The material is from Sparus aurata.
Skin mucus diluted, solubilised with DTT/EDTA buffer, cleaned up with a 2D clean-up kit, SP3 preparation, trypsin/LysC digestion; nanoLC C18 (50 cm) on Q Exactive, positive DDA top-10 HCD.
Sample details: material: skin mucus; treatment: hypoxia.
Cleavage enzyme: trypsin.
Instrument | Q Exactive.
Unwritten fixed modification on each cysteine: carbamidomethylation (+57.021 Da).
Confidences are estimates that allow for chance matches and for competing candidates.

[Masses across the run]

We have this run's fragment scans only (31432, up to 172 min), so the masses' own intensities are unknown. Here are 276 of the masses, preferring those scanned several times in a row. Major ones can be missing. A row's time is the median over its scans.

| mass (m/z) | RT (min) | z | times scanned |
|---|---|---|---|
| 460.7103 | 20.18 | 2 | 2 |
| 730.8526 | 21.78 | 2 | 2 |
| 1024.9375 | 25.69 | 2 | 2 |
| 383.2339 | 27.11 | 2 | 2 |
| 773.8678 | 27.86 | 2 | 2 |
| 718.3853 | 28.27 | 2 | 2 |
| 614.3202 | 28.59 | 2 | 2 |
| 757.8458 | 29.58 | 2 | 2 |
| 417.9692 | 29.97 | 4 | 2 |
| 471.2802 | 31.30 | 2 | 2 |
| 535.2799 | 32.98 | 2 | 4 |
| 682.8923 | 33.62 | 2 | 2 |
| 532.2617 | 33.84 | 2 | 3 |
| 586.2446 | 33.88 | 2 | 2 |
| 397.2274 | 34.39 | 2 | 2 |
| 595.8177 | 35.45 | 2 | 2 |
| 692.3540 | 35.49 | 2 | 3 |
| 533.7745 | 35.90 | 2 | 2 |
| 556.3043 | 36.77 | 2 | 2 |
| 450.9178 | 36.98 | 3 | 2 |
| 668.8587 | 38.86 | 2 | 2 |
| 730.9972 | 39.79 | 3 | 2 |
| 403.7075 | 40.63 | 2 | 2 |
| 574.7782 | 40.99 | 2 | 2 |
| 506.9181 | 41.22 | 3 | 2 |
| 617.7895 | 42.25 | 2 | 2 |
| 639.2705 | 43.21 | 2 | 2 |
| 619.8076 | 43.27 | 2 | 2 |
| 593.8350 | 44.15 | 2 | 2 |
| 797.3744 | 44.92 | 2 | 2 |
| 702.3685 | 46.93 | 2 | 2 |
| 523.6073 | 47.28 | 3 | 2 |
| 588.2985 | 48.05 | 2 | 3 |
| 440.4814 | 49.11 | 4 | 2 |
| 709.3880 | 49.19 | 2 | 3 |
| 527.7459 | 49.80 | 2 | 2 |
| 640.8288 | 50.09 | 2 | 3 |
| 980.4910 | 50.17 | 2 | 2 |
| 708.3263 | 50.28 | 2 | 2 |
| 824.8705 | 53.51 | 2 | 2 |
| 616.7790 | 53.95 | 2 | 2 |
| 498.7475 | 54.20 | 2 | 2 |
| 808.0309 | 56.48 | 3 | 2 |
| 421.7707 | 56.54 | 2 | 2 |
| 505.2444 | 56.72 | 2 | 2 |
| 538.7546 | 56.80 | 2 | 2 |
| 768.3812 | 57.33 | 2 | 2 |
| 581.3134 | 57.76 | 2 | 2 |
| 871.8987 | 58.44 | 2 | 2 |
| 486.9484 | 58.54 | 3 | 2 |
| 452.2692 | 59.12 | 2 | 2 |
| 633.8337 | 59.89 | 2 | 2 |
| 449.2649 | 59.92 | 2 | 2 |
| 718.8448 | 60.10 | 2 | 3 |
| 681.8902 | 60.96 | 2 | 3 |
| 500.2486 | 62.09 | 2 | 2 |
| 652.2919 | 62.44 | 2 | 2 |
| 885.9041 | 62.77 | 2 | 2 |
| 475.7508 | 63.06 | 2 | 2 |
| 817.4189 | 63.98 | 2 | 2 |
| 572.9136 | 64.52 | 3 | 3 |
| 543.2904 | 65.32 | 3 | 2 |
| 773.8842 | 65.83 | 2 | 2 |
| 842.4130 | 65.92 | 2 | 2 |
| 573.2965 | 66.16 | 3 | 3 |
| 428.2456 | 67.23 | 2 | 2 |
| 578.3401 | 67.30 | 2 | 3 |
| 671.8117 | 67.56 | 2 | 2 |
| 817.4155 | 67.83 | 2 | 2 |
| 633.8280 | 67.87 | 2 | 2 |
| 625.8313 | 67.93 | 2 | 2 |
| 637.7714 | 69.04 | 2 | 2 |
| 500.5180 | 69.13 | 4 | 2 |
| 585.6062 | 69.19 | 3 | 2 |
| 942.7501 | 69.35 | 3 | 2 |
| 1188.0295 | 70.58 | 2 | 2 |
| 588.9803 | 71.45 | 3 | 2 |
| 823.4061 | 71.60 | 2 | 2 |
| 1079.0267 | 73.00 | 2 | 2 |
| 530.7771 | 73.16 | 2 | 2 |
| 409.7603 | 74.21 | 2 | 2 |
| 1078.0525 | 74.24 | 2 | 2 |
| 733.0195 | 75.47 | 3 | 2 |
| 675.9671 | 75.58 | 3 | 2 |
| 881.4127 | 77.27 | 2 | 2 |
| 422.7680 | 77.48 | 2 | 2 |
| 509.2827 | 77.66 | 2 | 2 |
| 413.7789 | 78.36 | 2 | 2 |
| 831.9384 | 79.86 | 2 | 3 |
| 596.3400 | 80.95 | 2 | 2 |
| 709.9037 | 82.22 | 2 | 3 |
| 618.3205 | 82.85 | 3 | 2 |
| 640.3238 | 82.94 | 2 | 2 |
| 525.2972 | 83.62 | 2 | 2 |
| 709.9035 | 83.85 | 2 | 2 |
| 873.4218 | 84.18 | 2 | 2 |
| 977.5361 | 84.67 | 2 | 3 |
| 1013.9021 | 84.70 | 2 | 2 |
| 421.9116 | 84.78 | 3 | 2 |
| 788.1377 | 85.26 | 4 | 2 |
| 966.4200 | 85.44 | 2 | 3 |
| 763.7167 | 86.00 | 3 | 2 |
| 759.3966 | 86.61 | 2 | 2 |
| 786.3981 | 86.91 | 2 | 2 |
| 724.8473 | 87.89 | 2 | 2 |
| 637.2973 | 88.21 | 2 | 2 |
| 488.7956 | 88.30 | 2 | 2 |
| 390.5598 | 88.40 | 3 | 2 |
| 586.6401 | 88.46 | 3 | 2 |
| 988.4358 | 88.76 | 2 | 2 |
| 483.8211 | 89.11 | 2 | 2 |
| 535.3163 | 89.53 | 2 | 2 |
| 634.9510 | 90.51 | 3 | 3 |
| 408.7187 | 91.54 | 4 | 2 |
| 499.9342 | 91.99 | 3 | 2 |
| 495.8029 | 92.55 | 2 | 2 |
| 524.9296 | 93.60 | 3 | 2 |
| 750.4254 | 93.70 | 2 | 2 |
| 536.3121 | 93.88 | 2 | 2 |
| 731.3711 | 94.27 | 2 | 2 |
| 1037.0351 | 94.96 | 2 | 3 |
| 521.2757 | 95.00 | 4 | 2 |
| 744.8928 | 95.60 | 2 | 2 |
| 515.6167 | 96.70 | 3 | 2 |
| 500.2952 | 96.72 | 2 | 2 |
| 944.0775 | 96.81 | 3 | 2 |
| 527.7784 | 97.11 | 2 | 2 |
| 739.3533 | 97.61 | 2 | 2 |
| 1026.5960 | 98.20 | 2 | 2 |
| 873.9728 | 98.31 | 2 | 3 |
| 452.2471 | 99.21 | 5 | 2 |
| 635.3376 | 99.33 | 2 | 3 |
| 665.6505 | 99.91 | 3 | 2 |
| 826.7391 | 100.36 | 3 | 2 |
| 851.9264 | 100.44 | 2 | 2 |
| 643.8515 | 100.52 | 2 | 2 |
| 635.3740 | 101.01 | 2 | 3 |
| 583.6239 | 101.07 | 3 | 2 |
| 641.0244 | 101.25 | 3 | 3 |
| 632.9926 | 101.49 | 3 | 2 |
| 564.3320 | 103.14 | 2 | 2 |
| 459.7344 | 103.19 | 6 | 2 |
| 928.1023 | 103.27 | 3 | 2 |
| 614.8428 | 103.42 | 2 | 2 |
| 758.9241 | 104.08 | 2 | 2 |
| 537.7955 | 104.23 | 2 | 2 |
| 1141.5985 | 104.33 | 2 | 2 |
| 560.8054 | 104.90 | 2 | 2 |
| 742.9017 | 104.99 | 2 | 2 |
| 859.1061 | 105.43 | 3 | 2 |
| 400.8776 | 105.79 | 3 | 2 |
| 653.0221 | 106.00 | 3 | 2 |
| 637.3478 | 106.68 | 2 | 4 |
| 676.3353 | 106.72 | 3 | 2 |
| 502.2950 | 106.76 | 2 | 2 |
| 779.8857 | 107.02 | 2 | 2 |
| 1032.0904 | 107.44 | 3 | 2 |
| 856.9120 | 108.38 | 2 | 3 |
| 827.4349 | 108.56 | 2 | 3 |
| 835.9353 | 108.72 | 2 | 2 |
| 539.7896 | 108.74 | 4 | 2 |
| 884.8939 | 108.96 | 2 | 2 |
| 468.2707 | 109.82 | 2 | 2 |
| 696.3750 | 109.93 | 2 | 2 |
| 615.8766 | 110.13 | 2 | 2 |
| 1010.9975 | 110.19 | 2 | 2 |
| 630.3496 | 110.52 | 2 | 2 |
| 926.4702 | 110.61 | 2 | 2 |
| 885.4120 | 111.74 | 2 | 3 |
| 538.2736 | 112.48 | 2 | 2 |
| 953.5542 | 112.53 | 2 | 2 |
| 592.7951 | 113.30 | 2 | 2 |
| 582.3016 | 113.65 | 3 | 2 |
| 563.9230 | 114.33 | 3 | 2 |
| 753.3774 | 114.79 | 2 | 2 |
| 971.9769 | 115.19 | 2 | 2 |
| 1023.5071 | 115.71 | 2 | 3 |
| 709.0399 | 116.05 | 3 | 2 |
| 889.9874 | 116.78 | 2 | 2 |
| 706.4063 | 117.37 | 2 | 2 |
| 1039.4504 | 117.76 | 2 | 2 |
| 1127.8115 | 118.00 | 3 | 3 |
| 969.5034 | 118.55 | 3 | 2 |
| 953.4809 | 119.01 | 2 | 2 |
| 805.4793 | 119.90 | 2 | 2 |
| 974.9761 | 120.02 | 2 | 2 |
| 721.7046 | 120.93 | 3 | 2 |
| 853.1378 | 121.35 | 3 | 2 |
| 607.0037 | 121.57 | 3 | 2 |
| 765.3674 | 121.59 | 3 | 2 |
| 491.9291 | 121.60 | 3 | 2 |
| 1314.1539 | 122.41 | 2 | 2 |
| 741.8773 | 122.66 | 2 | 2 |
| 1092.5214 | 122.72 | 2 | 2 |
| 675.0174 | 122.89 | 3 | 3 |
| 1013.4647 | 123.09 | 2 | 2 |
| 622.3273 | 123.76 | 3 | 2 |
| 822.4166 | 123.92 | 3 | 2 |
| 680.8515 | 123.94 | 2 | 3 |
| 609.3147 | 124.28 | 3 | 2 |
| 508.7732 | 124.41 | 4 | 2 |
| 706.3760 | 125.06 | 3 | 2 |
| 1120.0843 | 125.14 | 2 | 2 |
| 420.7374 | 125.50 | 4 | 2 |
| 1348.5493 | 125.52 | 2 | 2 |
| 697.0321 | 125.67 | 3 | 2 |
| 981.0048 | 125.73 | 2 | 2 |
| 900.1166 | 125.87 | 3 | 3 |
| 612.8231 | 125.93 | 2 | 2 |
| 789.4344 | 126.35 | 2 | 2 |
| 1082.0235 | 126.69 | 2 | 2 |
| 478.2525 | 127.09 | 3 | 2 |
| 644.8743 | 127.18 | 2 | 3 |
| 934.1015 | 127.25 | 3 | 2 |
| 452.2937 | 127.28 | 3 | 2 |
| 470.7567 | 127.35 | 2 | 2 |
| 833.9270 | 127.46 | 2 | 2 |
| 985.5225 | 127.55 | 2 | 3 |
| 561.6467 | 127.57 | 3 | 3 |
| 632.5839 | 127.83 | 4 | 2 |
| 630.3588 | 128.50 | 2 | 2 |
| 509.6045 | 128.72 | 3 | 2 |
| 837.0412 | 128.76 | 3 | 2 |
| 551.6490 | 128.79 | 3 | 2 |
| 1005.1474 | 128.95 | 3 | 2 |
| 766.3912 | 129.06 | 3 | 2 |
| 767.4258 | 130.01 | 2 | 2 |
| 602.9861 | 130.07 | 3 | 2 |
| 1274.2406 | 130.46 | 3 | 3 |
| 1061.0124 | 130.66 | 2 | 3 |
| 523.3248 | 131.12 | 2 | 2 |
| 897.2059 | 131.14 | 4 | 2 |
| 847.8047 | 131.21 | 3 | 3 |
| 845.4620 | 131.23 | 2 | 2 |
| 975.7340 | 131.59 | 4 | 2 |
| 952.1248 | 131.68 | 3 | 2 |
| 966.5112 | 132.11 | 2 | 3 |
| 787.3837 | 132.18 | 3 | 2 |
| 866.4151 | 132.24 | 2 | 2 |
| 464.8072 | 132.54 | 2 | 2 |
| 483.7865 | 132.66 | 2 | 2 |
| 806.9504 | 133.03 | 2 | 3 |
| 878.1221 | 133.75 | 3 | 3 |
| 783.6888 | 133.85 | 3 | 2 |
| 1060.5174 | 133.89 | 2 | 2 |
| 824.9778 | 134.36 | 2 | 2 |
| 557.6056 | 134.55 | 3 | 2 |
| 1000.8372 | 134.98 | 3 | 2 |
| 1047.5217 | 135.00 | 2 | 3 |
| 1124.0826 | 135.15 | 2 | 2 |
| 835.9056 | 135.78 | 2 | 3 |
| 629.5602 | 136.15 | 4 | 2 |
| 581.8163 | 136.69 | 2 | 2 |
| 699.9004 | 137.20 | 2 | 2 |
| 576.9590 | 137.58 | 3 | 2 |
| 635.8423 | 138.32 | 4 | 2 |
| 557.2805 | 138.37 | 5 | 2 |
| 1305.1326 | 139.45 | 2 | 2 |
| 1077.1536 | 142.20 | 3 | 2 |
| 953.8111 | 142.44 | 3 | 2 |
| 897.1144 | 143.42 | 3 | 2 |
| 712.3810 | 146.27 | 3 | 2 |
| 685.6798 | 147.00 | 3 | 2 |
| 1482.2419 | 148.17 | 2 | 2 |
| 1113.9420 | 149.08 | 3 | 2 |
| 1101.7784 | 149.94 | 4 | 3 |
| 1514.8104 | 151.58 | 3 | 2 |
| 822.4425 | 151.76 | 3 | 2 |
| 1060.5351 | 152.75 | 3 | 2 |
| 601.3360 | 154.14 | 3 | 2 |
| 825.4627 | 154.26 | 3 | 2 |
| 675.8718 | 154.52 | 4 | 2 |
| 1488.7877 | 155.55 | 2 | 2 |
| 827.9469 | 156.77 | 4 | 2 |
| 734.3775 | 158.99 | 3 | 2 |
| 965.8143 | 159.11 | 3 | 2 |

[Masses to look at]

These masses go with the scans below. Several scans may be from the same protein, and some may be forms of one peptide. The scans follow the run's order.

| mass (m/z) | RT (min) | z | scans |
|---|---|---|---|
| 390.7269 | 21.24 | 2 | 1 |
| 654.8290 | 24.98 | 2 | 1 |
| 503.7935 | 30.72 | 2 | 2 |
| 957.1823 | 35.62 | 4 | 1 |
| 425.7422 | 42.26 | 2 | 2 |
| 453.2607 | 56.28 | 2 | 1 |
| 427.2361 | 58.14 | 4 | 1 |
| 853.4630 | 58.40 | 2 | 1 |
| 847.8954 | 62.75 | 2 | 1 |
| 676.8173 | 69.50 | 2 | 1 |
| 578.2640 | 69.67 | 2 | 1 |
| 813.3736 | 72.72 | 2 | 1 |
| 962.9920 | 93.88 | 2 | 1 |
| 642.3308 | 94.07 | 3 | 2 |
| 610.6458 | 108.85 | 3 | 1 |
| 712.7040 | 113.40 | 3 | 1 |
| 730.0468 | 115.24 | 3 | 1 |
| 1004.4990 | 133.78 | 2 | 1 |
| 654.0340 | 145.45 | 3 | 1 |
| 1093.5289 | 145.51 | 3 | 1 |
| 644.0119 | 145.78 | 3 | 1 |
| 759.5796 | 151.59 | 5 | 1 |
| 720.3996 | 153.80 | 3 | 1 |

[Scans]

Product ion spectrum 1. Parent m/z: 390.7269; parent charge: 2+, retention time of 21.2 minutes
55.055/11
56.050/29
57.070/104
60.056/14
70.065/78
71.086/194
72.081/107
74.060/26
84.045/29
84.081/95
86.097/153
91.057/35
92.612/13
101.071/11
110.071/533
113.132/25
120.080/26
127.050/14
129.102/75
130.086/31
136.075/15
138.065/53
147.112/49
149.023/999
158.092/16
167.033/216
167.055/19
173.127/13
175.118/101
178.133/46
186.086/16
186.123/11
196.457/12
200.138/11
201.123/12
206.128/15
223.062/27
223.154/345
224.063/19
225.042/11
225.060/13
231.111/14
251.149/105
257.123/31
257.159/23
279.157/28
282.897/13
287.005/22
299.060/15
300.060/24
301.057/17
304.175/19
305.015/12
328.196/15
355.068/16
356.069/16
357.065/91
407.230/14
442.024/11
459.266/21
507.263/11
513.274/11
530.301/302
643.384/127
Fragment assignments:
175.118,y1+
459.266,y4+
530.301,y5+
643.384,y6+
251.149,b2+
507.263,b5+
158.092,y1-NH3+
257.159,y2-NH3+
328.196,y3-NH3+
513.274,y5-NH3+
304.175,b3-H2O+
223.154,a2+
186.086,internal-AN
257.123,internal-ANA
72.081,imm(V)
86.097,imm(L/I)
110.071,imm(H)
Ranked matches: {"HIANAVR": "almost certain"}

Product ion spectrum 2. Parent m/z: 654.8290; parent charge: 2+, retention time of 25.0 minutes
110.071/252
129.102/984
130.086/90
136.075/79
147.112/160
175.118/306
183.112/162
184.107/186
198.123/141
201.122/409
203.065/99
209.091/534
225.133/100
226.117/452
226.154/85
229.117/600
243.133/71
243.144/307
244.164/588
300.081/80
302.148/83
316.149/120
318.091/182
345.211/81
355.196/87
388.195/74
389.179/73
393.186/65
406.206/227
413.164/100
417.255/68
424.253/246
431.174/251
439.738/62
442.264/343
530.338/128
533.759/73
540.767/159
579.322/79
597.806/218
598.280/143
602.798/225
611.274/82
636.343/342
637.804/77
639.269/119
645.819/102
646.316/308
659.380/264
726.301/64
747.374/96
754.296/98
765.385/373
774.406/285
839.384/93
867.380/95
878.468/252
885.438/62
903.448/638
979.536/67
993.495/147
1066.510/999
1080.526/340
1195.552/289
Fragment assignments:
147.112,y1+
244.164,y2+
345.211,y3+
442.264,y4+
579.322,y5+
636.343,y6+
765.385,y7+
878.468,y8+
439.738,y8++
993.495,y9+
1080.526,y10+
540.767,y10++
1195.552,y11+
598.280,y11++
229.117,b2+
316.149,b3+
431.174,b4+
867.380,b8+
129.102,y1-H2O+
130.086,y1-NH3+
226.154,y2-H2O+
424.253,y4-H2O+
747.374,y7-H2O+
413.164,b4-H2O+
201.122,a2+
839.384,a8+
645.819,p-H2O++
203.065,internal-DS
243.133,internal-LE
300.081,internal-DSD-H2O
318.091,internal-DSD
393.186,internal-GHPT
110.071,imm(H)
Ranked matches: {"IDSDLEGHPTPK": "highly likely"}

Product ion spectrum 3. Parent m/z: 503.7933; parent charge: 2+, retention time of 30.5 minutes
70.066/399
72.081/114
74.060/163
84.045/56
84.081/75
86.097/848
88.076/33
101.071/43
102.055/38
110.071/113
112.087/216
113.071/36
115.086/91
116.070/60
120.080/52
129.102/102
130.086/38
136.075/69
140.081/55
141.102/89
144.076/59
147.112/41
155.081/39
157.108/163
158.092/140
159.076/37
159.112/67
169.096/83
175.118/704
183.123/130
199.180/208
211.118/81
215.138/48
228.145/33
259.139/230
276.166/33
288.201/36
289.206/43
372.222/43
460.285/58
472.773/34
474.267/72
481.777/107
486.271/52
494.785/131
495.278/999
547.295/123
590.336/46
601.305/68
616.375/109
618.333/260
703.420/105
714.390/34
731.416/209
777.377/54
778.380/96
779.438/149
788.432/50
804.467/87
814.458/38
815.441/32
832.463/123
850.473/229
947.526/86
Fragment assignments:
175.118,y1+
276.166,y2+
460.285,y4+
616.375,y6+
779.438,y7+
850.473,y8+
228.145,b2+
547.295,b5+
618.333,b6+
731.416,b7+
832.463,b8+
157.108,y1-H2O+
158.092,y1-NH3+
259.139,y2-NH3+
372.222,y3-NH3+
211.118,b2-NH3+
601.305,b6-NH3+
714.390,b7-NH3+
814.458,b8-H2O+
815.441,b8-NH3+
590.336,a6+
703.420,a7+
804.467,a8+
494.785,p-H2O++
495.278,p-NH3++
215.138,internal-LT
72.081,imm(V)
74.060,imm(T)
86.097,imm(L/I)
112.087,imm(R-NH3)
136.075,imm(Y)
Ranked matches: {"RAYGVALTR": "almost certain"}

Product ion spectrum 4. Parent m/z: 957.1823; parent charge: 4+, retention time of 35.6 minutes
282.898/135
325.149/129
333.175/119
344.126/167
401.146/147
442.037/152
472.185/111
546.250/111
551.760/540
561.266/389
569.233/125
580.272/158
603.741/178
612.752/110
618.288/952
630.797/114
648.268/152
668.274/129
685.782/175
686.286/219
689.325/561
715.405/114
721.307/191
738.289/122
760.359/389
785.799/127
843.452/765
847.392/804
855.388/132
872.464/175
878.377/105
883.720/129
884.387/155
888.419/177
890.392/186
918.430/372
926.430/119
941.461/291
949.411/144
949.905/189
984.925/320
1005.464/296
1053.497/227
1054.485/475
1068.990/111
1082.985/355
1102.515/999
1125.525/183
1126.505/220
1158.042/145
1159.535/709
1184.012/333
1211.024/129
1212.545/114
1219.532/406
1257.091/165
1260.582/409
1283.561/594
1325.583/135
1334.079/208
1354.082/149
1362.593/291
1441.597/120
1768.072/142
Fragment assignments:
333.175,y3+
561.266,y5+
618.288,y6+
689.325,y7+
760.359,y8+
847.392,y9+
918.430,y10+
1005.464,y11+
1102.515,y12+
551.760,y12++
1159.535,y13+
580.272,y13++
1260.582,y14+
630.797,y14++
1257.091,y28++
546.250,b6+
685.782,b16++
1441.597,b17+
721.307,b17++
949.411,b22++
984.925,b23++
1082.985,b25++
1126.505,b26++
1184.012,b27++
1219.532,b28++
1283.561,b29++
1334.079,b30++
1362.593,b31++
569.233,b13-H2O++
612.752,b14-H2O++
648.268,b15-H2O++
1211.024,b28-NH3++
1354.082,b31-NH3++
344.126,internal-PMD
401.146,internal-GPMD
686.286,b16++ M+1
949.905,b22++ M+1
Ranked matches: {"KSDAGSSSSSSSSSAGAAGGDRAPVSDAQTGPSASAAGPMDAK": "highly likely"}

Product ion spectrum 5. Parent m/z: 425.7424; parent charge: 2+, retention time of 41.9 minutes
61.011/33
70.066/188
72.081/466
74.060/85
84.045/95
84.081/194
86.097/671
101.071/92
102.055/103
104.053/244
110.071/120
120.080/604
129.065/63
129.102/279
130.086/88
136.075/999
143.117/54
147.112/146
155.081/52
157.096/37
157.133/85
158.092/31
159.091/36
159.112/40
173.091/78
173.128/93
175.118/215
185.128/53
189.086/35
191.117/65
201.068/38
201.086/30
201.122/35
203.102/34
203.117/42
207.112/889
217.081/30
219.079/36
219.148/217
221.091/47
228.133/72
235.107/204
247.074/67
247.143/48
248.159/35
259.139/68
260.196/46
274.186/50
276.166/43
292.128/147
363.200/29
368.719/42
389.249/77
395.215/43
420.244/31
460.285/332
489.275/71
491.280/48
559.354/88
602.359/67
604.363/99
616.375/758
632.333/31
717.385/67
Against scan 3, this peptide measures about 156.10 Da lighter. Recurring here: that scan's y1+, y2+, y4+ and y6+.
Fragment assignments:
175.118,y1+
276.166,y2+
389.249,y3+
460.285,y4+
559.354,y5+
616.375,y6+
235.107,b2+
292.128,b3+
158.092,y1-NH3+
259.139,y2-NH3+
207.112,a2+
129.102,internal-GV-CO
157.096,internal-GV
157.133,internal-AL-CO
185.128,internal-AL
221.091,internal-YG
228.133,internal-GVA
72.081,imm(V)
74.060,imm(T)
86.097,imm(L/I)
136.075,imm(Y)
Ranked matches: {"AYGVALTR": "almost certain"}

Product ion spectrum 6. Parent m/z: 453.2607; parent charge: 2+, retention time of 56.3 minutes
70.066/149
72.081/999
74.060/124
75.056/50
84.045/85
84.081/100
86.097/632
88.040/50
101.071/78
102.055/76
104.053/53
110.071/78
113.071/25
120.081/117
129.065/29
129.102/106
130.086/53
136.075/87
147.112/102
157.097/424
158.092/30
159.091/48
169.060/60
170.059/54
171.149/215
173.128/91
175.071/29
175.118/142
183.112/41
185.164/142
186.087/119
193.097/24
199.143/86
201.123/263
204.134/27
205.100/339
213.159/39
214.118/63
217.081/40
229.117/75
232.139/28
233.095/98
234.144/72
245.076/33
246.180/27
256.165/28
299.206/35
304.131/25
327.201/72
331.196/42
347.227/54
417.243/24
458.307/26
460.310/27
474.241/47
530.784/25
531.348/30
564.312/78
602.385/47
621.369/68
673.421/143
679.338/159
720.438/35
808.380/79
Fragment assignments:
147.112,y1+
234.144,y2+
347.227,y3+
460.310,y4+
531.348,y5+
602.385,y6+
673.421,y7+
233.095,b2+
304.131,b3+
129.102,y1-H2O+
130.086,y1-NH3+
74.060,a1+
205.100,a2+
214.118,internal-AAA
256.165,internal-AAL
327.201,internal-AAAL
84.081,imm(K-NH3)
86.097,imm(L/I)
104.053,imm(M)
Ranked matches: {"TMAAALLSK": "almost certain"}

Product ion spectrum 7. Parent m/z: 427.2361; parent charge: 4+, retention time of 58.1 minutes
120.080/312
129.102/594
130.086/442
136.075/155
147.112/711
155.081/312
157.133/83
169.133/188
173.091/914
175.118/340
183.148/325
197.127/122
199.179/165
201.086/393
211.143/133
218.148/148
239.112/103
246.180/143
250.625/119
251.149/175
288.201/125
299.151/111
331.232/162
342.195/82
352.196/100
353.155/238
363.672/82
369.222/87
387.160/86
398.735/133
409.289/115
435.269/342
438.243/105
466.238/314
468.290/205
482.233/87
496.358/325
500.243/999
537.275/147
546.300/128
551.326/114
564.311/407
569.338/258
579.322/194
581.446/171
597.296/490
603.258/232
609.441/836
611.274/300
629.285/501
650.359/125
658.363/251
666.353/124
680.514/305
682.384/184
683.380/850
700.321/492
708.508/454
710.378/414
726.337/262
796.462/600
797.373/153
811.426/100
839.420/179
Fragment assignments:
147.112,y1+
218.148,y2+
331.232,y3+
468.290,y4+
569.338,y5+
683.380,y6+
342.195,y6++
796.462,y7+
398.735,y7++
201.086,b2+
700.321,b6+
797.373,b7+
129.102,y1-H2O+
130.086,y1-NH3+
551.326,y5-H2O+
666.353,y6-NH3+
173.091,a2+
352.196,internal-THL
353.155,internal-NTH
387.160,internal-RDD
466.238,internal-INTH
500.243,internal-LRDD
Ranked matches: {"AELRDDPIINTHLAK": "almost certain"}

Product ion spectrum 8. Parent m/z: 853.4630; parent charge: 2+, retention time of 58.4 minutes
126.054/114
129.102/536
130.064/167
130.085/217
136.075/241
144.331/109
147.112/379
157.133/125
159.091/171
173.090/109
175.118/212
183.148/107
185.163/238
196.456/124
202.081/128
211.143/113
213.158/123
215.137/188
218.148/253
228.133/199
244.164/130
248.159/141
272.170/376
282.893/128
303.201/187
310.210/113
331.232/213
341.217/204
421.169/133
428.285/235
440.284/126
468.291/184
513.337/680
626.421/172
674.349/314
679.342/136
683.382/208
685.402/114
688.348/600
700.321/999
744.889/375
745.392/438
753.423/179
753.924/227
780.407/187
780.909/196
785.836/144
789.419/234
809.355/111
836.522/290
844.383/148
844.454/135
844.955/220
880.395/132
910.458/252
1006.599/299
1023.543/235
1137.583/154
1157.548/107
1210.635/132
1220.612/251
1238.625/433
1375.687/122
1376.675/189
Same neutral mass as scan 7, at another charge and at about the same time. The peaks in common include scan 7's b6+, y1+, y2+, y3+, y4+ and y6+.
Fragment assignments:
147.112,y1+
218.148,y2+
331.232,y3+
468.291,y4+
683.382,y6+
1006.599,y9+
753.423,y13++
700.321,b6+
910.458,b8+
1023.543,b9+
1137.583,b10+
1238.625,b11+
1375.687,b12+
688.348,b12++
744.889,b13++
780.407,b14++
129.102,y1-H2O+
130.085,y1-NH3+
1220.612,b11-H2O+
679.342,b12-H2O++
173.090,a2+
1210.635,a11+
844.454,p-H2O++
844.955,p-NH3++
183.148,internal-PI-CO
211.143,internal-PI
228.133,internal-IN
341.217,internal-IIN
745.392,b13++ M+1
753.924,y13++ M+1
780.909,b14++ M+1
Ranked matches: {"AELRDDPIINTHLAK": "almost certain"}

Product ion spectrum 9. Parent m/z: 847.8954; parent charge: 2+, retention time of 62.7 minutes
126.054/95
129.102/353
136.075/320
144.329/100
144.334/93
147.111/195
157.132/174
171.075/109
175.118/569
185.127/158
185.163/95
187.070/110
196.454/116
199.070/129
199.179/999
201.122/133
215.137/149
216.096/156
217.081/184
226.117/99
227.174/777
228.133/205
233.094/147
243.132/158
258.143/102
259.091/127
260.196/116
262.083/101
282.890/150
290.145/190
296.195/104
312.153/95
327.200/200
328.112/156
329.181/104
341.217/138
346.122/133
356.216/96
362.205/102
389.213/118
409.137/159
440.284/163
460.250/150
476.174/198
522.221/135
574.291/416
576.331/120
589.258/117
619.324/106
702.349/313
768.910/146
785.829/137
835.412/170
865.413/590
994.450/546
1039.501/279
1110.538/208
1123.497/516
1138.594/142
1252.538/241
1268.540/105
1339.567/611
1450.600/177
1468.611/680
Fragment assignments:
175.118,y1+
290.145,y2+
389.213,y3+
460.250,y4+
574.291,y5+
702.349,y6+
865.413,y7+
994.450,y8+
1123.497,y9+
1252.538,y10+
1339.567,y11+
1468.611,y12+
227.174,b2+
356.216,b3+
1450.600,y12-H2O+
199.179,a2+
199.070,internal-ES-H2O
215.137,internal-LE-CO
217.081,internal-ES
243.132,internal-LE
259.091,internal-EE
328.112,internal-ESE-H2O
346.122,internal-ESE
136.075,imm(Y)
Ranked matches: {"ILESEEEYQNAVDR": "almost certain"}

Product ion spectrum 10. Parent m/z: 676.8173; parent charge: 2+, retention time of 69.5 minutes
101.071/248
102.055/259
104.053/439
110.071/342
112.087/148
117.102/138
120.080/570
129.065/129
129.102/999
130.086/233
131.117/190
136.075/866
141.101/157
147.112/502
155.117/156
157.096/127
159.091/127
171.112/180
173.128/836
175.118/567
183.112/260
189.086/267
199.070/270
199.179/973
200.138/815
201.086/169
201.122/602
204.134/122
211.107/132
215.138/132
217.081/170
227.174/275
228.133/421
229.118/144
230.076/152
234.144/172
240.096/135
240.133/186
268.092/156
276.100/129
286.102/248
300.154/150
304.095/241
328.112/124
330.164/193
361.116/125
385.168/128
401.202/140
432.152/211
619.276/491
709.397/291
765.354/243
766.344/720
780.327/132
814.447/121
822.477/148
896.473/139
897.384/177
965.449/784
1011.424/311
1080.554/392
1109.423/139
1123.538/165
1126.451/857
Fragment assignments:
175.118,y1+
619.276,y5+
766.344,y6+
897.384,y7+
1011.424,y8+
1126.451,y9+
227.174,b2+
1109.423,y9-NH3+
199.179,a2+
361.116,internal-DNM
101.071,imm(Q)
104.053,imm(M)
112.087,imm(R-NH3)
120.080,imm(F)
Ranked matches: {"IIDNMFSNQDR": "almost certain"}

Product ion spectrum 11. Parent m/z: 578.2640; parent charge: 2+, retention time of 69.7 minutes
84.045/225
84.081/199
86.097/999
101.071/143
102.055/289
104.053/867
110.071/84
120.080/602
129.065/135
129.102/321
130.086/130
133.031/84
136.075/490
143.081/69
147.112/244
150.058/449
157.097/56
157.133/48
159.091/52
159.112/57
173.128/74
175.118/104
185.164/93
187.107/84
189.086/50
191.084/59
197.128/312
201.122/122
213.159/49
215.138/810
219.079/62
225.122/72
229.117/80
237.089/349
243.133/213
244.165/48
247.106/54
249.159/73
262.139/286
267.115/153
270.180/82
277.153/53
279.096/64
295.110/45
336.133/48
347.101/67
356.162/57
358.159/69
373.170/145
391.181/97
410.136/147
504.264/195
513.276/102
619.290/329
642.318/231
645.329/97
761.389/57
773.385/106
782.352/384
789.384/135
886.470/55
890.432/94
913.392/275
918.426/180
Fragment assignments:
147.112,y1+
262.139,y2+
391.181,y3+
504.264,y4+
619.290,y5+
782.352,y6+
913.392,y7+
243.133,b2+
129.102,y1-H2O+
130.086,y1-NH3+
373.170,y3-H2O+
225.122,b2-H2O+
356.162,b3-H2O+
102.055,a1+
215.138,a2+
201.122,internal-DL-CO
229.117,internal-DL
267.115,internal-MY-CO
279.096,internal-YD
295.110,internal-MY
358.159,internal-DLE
410.136,internal-MYD
84.045,imm(E-H2O)
84.081,imm(K-NH3)
86.097,imm(L/I)
104.053,imm(M)
136.075,imm(Y)
Ranked matches: {"EIMYDLEDK": "almost certain"}

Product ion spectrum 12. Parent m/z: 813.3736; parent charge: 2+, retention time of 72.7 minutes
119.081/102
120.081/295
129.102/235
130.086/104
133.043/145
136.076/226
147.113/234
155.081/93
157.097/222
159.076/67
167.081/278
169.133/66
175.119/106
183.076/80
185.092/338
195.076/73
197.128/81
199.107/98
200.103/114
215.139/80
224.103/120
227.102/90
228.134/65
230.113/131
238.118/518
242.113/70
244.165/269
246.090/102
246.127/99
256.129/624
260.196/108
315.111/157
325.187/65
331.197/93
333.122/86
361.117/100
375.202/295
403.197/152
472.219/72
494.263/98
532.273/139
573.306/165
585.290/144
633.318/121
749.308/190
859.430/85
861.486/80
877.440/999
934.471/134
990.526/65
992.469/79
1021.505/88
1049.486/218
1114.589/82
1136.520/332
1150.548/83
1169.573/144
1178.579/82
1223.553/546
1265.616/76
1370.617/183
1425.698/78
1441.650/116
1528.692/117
Fragment assignments:
147.113,y1+
244.165,y2+
331.197,y3+
532.273,y5+
633.318,y6+
877.440,y8+
992.469,y9+
1049.486,y10+
1136.520,y11+
1223.553,y12+
1370.617,y13+
1441.650,y14+
1528.692,y15+
185.092,b2+
256.129,b3+
403.197,b4+
749.308,b8+
129.102,y1-H2O+
130.086,y1-NH3+
859.430,y8-H2O+
167.081,b2-H2O+
238.118,b3-H2O+
472.219,b5-H2O+
157.097,a2+
228.134,a3+
375.202,a4+
159.076,internal-SA
120.081,imm(F)
Ranked matches: {"PSAFSSGDPFTSNSPK": "almost certain"}

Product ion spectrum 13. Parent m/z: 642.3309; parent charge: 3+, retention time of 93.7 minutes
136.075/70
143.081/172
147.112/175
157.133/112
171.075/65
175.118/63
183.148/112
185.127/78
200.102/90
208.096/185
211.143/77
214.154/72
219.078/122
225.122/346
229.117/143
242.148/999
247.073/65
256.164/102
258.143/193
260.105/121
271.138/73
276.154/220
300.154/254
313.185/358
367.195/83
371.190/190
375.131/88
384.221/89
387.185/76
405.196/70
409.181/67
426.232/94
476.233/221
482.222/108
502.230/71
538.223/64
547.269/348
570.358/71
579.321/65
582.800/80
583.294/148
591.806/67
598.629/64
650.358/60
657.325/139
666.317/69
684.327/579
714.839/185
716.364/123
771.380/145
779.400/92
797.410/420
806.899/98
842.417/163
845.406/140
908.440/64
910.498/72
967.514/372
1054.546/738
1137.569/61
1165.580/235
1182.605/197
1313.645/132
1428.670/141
Fragment assignments:
147.112,y1+
276.154,y2+
405.196,y3+
476.233,y4+
547.269,y5+
684.327,y6+
797.410,y7+
910.498,y8+
967.514,y9+
1054.546,y10+
1182.605,y11+
591.806,y11++
1313.645,y12+
657.325,y12++
1428.670,y13+
714.839,y13++
771.380,y14++
806.899,y15++
842.417,y16++
242.148,b2+
313.185,b3+
384.221,b4+
258.143,y2-H2O+
387.185,y3-H2O+
666.317,y6-H2O+
779.400,y7-H2O+
1165.580,y11-NH3+
582.800,y11-H2O++
583.294,y11-NH3++
225.122,b2-NH3+
367.195,b4-NH3+
716.364,b14-H2O++
214.154,a2+
143.081,internal-AA
157.133,internal-AL-CO
185.127,internal-AL
200.102,internal-QA
219.078,internal-DM-CO
229.117,internal-LD
247.073,internal-DM
256.164,internal-AAL
260.105,internal-MQ
271.138,internal-QAA
300.154,internal-ALD
371.190,internal-AALD
375.131,internal-DMQ
409.181,internal-HAAE
Ranked matches: {"LQAALDMQSGIIHAAEEK": "almost certain"}

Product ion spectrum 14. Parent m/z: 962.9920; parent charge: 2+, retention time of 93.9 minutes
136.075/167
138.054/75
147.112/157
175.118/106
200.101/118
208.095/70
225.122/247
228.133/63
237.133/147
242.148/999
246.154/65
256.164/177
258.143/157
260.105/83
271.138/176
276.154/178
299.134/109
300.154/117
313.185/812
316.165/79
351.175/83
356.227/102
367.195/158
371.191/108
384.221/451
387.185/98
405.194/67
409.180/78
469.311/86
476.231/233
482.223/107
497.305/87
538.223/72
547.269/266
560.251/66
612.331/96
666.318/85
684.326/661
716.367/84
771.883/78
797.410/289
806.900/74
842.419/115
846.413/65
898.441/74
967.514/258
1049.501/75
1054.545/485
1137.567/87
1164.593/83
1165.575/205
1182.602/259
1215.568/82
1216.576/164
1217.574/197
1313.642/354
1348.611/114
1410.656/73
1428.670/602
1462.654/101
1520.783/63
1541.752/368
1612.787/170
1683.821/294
The same neutral mass as scan 13, in a different charge state and at about the same time. Recurring here: scan 13's y7+, y9+, y10+, y11+, y12+, y13+, y15++ and y16++.
Fragment assignments:
147.112,y1+
276.154,y2+
405.194,y3+
476.231,y4+
547.269,y5+
684.326,y6+
797.410,y7+
967.514,y9+
1054.545,y10+
1182.602,y11+
1313.642,y12+
1428.670,y13+
1541.752,y14+
1612.787,y15+
806.900,y15++
1683.821,y16+
842.419,y16++
242.148,b2+
313.185,b3+
384.221,b4+
497.305,b5+
612.331,b6+
1520.783,b15+
258.143,y2-H2O+
387.185,y3-H2O+
666.318,y6-H2O+
1164.593,y11-H2O+
1165.575,y11-NH3+
1410.656,y13-H2O+
225.122,b2-NH3+
367.195,b4-NH3+
716.367,b14-H2O++
356.227,a4+
469.311,a5+
200.101,internal-QA
256.164,internal-AAL
260.105,internal-MQ
271.138,internal-QAA
300.154,internal-ALD
371.191,internal-AALD
409.180,internal-HAAE
Ranked matches: {"LQAALDMQSGIIHAAEEK": "almost certain"}

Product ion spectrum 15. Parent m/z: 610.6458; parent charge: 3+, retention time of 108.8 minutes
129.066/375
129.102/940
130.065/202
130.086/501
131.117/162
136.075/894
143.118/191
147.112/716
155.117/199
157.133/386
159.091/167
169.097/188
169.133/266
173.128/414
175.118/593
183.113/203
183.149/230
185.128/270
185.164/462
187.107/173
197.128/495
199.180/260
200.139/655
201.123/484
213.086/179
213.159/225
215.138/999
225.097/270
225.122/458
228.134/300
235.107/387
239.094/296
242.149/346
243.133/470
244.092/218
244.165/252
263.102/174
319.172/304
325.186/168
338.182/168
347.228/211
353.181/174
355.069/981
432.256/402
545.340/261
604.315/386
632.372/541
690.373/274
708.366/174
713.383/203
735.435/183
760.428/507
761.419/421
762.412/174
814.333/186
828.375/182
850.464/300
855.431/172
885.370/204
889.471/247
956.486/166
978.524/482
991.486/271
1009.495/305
Fragment assignments:
175.118,y1+
319.172,y3+
432.256,y4+
545.340,y5+
632.372,y6+
760.428,y7+
889.471,y8+
242.149,b2+
828.375,b7+
225.122,b2-NH3+
353.181,b3-H2O+
Ranked matches: {"LQEEEAQLEQSLLSGR": "almost certain"}

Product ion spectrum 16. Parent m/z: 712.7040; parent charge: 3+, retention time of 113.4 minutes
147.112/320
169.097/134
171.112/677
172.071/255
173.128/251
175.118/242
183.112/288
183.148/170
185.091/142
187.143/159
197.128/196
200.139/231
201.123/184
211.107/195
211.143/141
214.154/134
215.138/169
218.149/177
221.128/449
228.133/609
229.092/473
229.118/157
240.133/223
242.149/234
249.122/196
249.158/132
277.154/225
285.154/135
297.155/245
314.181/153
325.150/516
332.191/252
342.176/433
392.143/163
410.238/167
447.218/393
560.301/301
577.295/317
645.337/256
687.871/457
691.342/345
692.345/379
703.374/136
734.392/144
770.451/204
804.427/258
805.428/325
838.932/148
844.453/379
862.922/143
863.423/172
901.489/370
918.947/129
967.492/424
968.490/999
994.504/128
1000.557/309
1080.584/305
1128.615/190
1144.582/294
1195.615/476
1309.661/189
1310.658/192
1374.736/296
Fragment assignments:
147.112,y1+
577.295,y5+
844.453,y8+
1374.736,y13+
687.871,y13++
171.112,b2+
Ranked matches: {"AVTFEDVPAAYKPGIPFEGK": "highly likely"}
Another precursor seems to contribute: INGGIYLMIDNAK, charge 2, m/z 711.38; its peaks: y2+ 218.149, b2+ 228.133, b3+ 285.154, y3+ 332.191, b4+ 342.176, y4+ 447.218, y5+ 560.301, y6+ 691.342, y7+ 804.427, y8+ 967.492

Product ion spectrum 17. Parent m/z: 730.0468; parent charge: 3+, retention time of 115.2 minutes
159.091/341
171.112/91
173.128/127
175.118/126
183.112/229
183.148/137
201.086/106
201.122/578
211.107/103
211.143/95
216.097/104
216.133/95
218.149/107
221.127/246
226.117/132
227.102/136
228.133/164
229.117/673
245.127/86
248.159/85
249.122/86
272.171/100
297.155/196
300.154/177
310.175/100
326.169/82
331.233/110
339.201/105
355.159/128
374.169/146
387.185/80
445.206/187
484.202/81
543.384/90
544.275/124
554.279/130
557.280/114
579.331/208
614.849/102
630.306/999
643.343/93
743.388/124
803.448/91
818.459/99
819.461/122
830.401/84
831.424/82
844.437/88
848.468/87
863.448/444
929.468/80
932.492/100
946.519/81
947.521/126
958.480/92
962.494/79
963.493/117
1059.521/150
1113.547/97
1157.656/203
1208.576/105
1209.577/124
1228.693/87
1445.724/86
Fragment assignments:
218.149,y2+
331.233,y3+
543.384,y5+
1445.724,y13+
229.117,b2+
300.154,b3+
743.388,b7+
929.468,b8+
211.107,b2-H2O+
201.122,a2+
387.185,internal-AEVS
159.091,imm(W)
Ranked matches: {"LDAEVSKWDDSGNDIIVLAK": "highly likely"}

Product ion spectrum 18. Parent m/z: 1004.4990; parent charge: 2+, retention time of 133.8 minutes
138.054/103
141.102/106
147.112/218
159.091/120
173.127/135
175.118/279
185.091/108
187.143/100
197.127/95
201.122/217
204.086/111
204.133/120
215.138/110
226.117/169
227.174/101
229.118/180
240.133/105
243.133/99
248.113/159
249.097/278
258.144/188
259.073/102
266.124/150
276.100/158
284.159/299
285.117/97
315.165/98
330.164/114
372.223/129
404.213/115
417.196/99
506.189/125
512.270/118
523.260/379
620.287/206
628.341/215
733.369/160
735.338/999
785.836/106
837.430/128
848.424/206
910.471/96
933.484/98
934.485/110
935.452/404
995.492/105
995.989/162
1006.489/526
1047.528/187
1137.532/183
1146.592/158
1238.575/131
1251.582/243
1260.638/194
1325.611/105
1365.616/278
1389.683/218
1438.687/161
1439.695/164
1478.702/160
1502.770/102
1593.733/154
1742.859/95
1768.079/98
Fragment assignments:
175.118,y1+
523.260,y5+
735.338,y7+
848.424,y8+
935.452,y9+
1006.489,y10+
1137.532,y11+
1251.582,y12+
1365.616,y13+
1478.702,y14+
1593.733,y15+
201.122,b2+
284.159,b3-H2O+
512.270,b5-H2O+
173.127,a2+
995.492,p-H2O++
187.143,internal-TL-CO
197.127,internal-TL-H2O
215.138,internal-TL
229.118,internal-LD
330.164,internal-TLD
417.196,internal-STLD
995.989,p-H2O++ M+1
Ranked matches: {"LSTLDLNNMASLPDGSFGR": "highly likely"}
Another precursor seems to contribute: M(ox)QTELENVNSLLSEAEGK, charge 2, m/z 1004.48; its peaks: y1+ 147.112, y2+ 204.133, b2+ 276.100, y4+ 404.213, b4+ 506.189, y6+ 620.287, y7+ 733.369, y9+ 933.484, y10+ 1047.528, y11+ 1146.592, y12+ 1260.638, y13+ 1389.683, y14+ 1502.770

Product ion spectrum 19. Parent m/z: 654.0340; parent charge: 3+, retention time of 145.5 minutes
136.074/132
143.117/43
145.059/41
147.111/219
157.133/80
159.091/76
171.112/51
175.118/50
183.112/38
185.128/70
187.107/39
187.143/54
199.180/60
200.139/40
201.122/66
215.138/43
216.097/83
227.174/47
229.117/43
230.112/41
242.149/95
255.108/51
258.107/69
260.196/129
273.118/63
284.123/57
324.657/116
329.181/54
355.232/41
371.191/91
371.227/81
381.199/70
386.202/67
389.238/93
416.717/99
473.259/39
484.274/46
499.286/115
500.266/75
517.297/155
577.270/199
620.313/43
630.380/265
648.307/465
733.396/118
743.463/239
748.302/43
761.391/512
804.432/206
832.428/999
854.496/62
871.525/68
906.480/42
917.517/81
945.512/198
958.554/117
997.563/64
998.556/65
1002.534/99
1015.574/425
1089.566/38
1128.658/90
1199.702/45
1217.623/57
Fragment assignments:
147.111,y1+
260.196,y2+
389.238,y3+
517.297,y4+
630.380,y5+
743.463,y6+
871.525,y7+
958.554,y8+
1015.574,y9+
1128.658,y10+
1199.702,y11+
577.270,b4+
648.307,b5+
324.657,b5++
761.391,b6+
381.199,b6++
832.428,b7+
416.717,b7++
945.512,b8+
473.259,b8++
1002.534,b9+
1089.566,b10+
1217.623,b11+
371.227,y3-H2O+
499.286,y4-H2O+
500.266,y4-NH3+
854.496,y7-NH3+
997.563,y9-H2O+
998.556,y9-NH3+
620.313,a5+
733.396,a6+
804.432,a7+
917.517,a8+
143.117,internal-LG-CO
145.059,internal-GS
157.133,internal-AL-CO
171.112,internal-LG
185.128,internal-AL
199.180,internal-LL-CO
216.097,internal-SQ
227.174,internal-LL
230.112,internal-QE-CO
242.149,internal-QL
255.108,internal-GSQ-H2O
258.107,internal-QE
273.118,internal-GSQ
329.181,internal-SQL
355.232,internal-QLL
371.191,internal-LQE
386.202,internal-LGSQ
484.274,internal-LLQE
136.074,imm(Y)
Ranked matches: {"RYQEALALGSQLLQELK": "almost certain"}

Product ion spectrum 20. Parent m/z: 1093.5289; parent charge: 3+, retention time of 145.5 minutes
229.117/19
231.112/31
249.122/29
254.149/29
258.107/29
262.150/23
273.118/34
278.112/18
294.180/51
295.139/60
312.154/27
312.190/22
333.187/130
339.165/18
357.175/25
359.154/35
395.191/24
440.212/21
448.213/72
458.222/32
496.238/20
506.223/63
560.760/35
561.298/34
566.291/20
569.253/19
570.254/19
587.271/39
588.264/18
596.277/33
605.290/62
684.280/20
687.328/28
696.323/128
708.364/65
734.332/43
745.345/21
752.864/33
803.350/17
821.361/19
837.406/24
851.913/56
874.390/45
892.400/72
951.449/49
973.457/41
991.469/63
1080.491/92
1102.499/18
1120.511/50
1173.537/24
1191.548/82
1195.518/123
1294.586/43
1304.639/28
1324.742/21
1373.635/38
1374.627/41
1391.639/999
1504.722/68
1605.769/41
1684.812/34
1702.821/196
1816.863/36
Fragment assignments:
262.150,y2+
333.187,y3+
448.213,y4+
561.298,y5+
708.364,y6+
837.406,y7+
951.449,y8+
1080.491,y9+
1195.518,y10+
1294.586,y11+
1391.639,y12+
696.323,y12++
1504.722,y13+
752.864,y13++
1605.769,y14+
1702.821,y15+
851.913,y15++
1816.863,y16+
249.122,b2+
506.223,b4+
605.290,b5+
734.332,b6+
821.361,b7+
892.400,b8+
991.469,b9+
1120.511,b10+
1191.548,b11+
1304.639,b12+
1684.812,y15-H2O+
231.112,b2-H2O+
588.264,b5-NH3+
803.350,b7-H2O+
874.390,b8-H2O+
973.457,b9-H2O+
1102.499,b10-H2O+
1173.537,b11-H2O+
1374.627,b13-NH3+
229.117,internal-VE
258.107,internal-EQ
273.118,internal-SAN
294.180,internal-PTL-H2O
312.154,internal-PVD
312.190,internal-PTL
339.165,internal-EQV-H2O
357.175,internal-EQV
359.154,internal-TEQ
458.222,internal-TEQV
684.280,internal-PVDENE
Ranked matches: {"FTEQVESAVEALSANPTLPVDENEFIDASR": "almost certain"}

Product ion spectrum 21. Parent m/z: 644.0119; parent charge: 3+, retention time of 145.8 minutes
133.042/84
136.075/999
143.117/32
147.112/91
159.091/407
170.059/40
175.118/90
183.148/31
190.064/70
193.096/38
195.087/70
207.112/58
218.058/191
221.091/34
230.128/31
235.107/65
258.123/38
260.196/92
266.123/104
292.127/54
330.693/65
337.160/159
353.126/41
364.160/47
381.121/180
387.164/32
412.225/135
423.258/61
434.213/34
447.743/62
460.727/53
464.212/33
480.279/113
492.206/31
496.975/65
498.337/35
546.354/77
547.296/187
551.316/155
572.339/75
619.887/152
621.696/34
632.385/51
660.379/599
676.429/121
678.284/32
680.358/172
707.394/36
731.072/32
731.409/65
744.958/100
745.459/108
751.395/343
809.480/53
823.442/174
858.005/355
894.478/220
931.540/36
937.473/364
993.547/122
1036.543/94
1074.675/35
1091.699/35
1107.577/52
Fragment assignments:
147.112,y1+
260.196,y2+
423.258,y3+
480.279,y4+
551.316,y5+
680.358,y6+
751.395,y7+
937.473,y8+
1036.543,y9+
1107.577,y10+
195.087,b2+
266.123,b3+
337.160,b4+
434.213,b5+
547.296,b6+
660.379,b7+
330.693,b7++
823.442,b8+
412.225,b8++
894.478,b9+
447.743,b9++
993.547,b10+
460.727,y8-NH3++
632.385,a7+
193.096,internal-GY-CO
207.112,internal-YA-CO
221.091,internal-GY
230.128,internal-WA-CO
235.107,internal-YA
258.123,internal-WA
292.127,internal-AGY
387.164,internal-WAE
136.075,imm(Y)
159.091,imm(W)
Ranked matches: {"GHAAPILYAVWAEAGYLK": "almost certain"}

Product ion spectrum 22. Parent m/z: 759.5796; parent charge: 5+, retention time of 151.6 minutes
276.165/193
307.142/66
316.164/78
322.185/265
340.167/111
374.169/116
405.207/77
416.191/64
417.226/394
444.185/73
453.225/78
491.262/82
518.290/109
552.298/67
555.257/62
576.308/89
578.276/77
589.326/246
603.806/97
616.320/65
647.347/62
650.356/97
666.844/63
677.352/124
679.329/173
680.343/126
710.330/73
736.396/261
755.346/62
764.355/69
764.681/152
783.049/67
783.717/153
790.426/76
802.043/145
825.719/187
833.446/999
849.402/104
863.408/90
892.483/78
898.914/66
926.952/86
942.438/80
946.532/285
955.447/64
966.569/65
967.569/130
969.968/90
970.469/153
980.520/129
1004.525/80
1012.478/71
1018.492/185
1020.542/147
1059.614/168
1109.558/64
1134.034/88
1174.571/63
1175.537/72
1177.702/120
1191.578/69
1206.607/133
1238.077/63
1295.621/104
Fragment assignments:
276.165,y2+
405.207,y3+
518.290,y4+
589.326,y5+
736.396,y6+
833.446,y7+
417.226,y7++
980.520,y8+
1109.558,y9+
1206.607,y10+
603.806,y10++
322.185,b3+
453.225,b4+
552.298,b5+
616.320,b11++
666.844,b12++
764.355,b20+++
802.043,b21+++
1238.077,b22++
825.719,b22+++
863.408,b23+++
316.164,internal-PFA
374.169,internal-PEF
Ranked matches: {"AHLMVQPLGFHTPECNHTGYLALPEFPFALETR": "almost certain"}

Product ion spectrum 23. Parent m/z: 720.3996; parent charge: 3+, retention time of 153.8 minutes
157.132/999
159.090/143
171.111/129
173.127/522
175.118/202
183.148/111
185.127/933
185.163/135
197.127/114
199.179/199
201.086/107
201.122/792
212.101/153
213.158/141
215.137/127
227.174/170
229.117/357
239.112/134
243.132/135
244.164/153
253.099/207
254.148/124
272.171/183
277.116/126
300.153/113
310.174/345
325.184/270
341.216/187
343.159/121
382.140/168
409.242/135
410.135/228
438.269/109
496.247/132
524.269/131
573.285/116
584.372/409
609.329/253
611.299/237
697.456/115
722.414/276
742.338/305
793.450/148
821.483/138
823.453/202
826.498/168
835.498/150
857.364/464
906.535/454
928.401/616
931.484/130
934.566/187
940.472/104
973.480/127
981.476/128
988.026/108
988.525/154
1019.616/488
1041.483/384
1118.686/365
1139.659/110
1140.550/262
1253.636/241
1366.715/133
Fragment assignments:
310.174,y2+
409.242,y3+
524.269,y4+
611.299,y5+
742.338,y6+
857.364,y7+
928.401,y8+
1041.483,y9+
1140.550,y10+
1253.636,y11+
1366.715,y12+
931.484,y17++
988.026,y18++
185.127,b2+
793.450,b8+
906.535,b9+
1019.616,b10+
1118.686,b11+
438.269,b5-H2O+
157.132,a2+
171.111,internal-AV
173.127,internal-LS-CO
185.163,internal-LV-CO
199.179,internal-LL-CO
201.122,internal-LS
213.158,internal-LV
227.174,internal-LL
239.112,internal-TH
300.153,internal-LAD
988.525,y18++ M+1
Ranked matches: {"ALLSAVTHLLVLADMSDVYK": "almost certain"}

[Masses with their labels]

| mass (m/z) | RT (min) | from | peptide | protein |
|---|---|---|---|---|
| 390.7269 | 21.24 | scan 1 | HIANAVR | TKTL2 |
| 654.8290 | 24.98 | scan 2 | IDSDLEGHPTPK | TKTL2 |
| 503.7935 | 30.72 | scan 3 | RAYGVALTR | TKTL2 |
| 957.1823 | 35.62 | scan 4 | KSDAGSSSSSSSSSAGAAGGDRAPVSDAQTGPSASAAGPMDAK | - |
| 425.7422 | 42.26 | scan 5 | AYGVALTR | TKTL2 |
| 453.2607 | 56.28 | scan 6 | TMAAALLSK | SHMT2 |
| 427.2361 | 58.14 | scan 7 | AELRDDPIINTHLAK | PSMD11 |
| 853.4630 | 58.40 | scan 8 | AELRDDPIINTHLAK | PSMD11 |
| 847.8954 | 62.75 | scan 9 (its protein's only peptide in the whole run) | ILESEEEYQNAVDR | ZNFX1 (rests on one peptide) |
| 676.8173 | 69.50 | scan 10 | IIDNMFSNQDR | FKBP9 |
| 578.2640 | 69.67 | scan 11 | EIMYDLEDK | SHMT2 |
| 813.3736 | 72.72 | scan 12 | PSAFSSGDPFTSNSPK | Epidermal growth factor receptor substrate 15-like 1 (A0A671YVW7) |
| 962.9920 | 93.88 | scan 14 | LQAALDMQSGIIHAAEEK | PSMD11 |
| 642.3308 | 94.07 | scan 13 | LQAALDMQSGIIHAAEEK | PSMD11 |
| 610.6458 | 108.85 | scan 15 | LQEEEAQLEQSLLSGR | Epidermal growth factor receptor substrate 15-like 1 (A0A671YVW7) |
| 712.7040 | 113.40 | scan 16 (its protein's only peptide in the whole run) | AVTFEDVPAAYKPGIPFEGK | Alpha-2-macroglobulin-like (A0A671ULM8) (rests on one peptide) |
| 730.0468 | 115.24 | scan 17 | LDAEVSKWDDSGNDIIVLAK | ctnna1 |
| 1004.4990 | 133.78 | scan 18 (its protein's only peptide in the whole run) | LSTLDLNNMASLPDGSFGR | COQ4 (rests on one peptide) |
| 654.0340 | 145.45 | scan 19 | RYQEALALGSQLLQELK | PSMD11 |
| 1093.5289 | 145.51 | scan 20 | FTEQVESAVEALSANPTLPVDENEFIDASR | ctnna1 |
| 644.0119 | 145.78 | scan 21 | GHAAPILYAVWAEAGYLK | TKTL2 |
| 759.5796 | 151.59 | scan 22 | AHLMVQPLGFHTPECNHTGYLALPEFPFALETR | Betaine--homocysteine S-methyltransferase 1-like (A0A671UZA2) |
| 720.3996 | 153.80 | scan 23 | ALLSAVTHLLVLADMSDVYK | ctnna1 |

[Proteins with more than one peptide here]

- Scans 1, 2, 3, 5 and 21: 5 peptides of Transketolase (TKTL2, A0A671UQV0). These scans cover residues 76-93, 103-114, 323-331 and 615-621 of its 626 residues.
- Scans 6 and 11: 2 peptides of Serine hydroxymethyltransferase (SHMT2, A0A671XUY7). These scans cover residues 319-327 and 373-381 of its 517 residues.
- Scans 7, 8, 13, 14 and 19: 3 peptides of Proteasome 26S subunit, non-ATPase 11b (PSMD11, A0A671XNT5). These scans cover residues 142-158, 206-223 and 311-325 of its 422 residues.
- Scans 12 and 15: 2 peptides of Epidermal growth factor receptor substrate 15-like 1 (LOC115572394, A0A671YVW7). These scans cover residues 542-557 and 715-730 of its 838 residues.
- Scans 17, 20 and 23: 3 peptides of Catenin alpha-1 (ctnna1, A0A671TZE5). These scans cover residues 198-217, 655-684 and 766-785 of its 975 residues.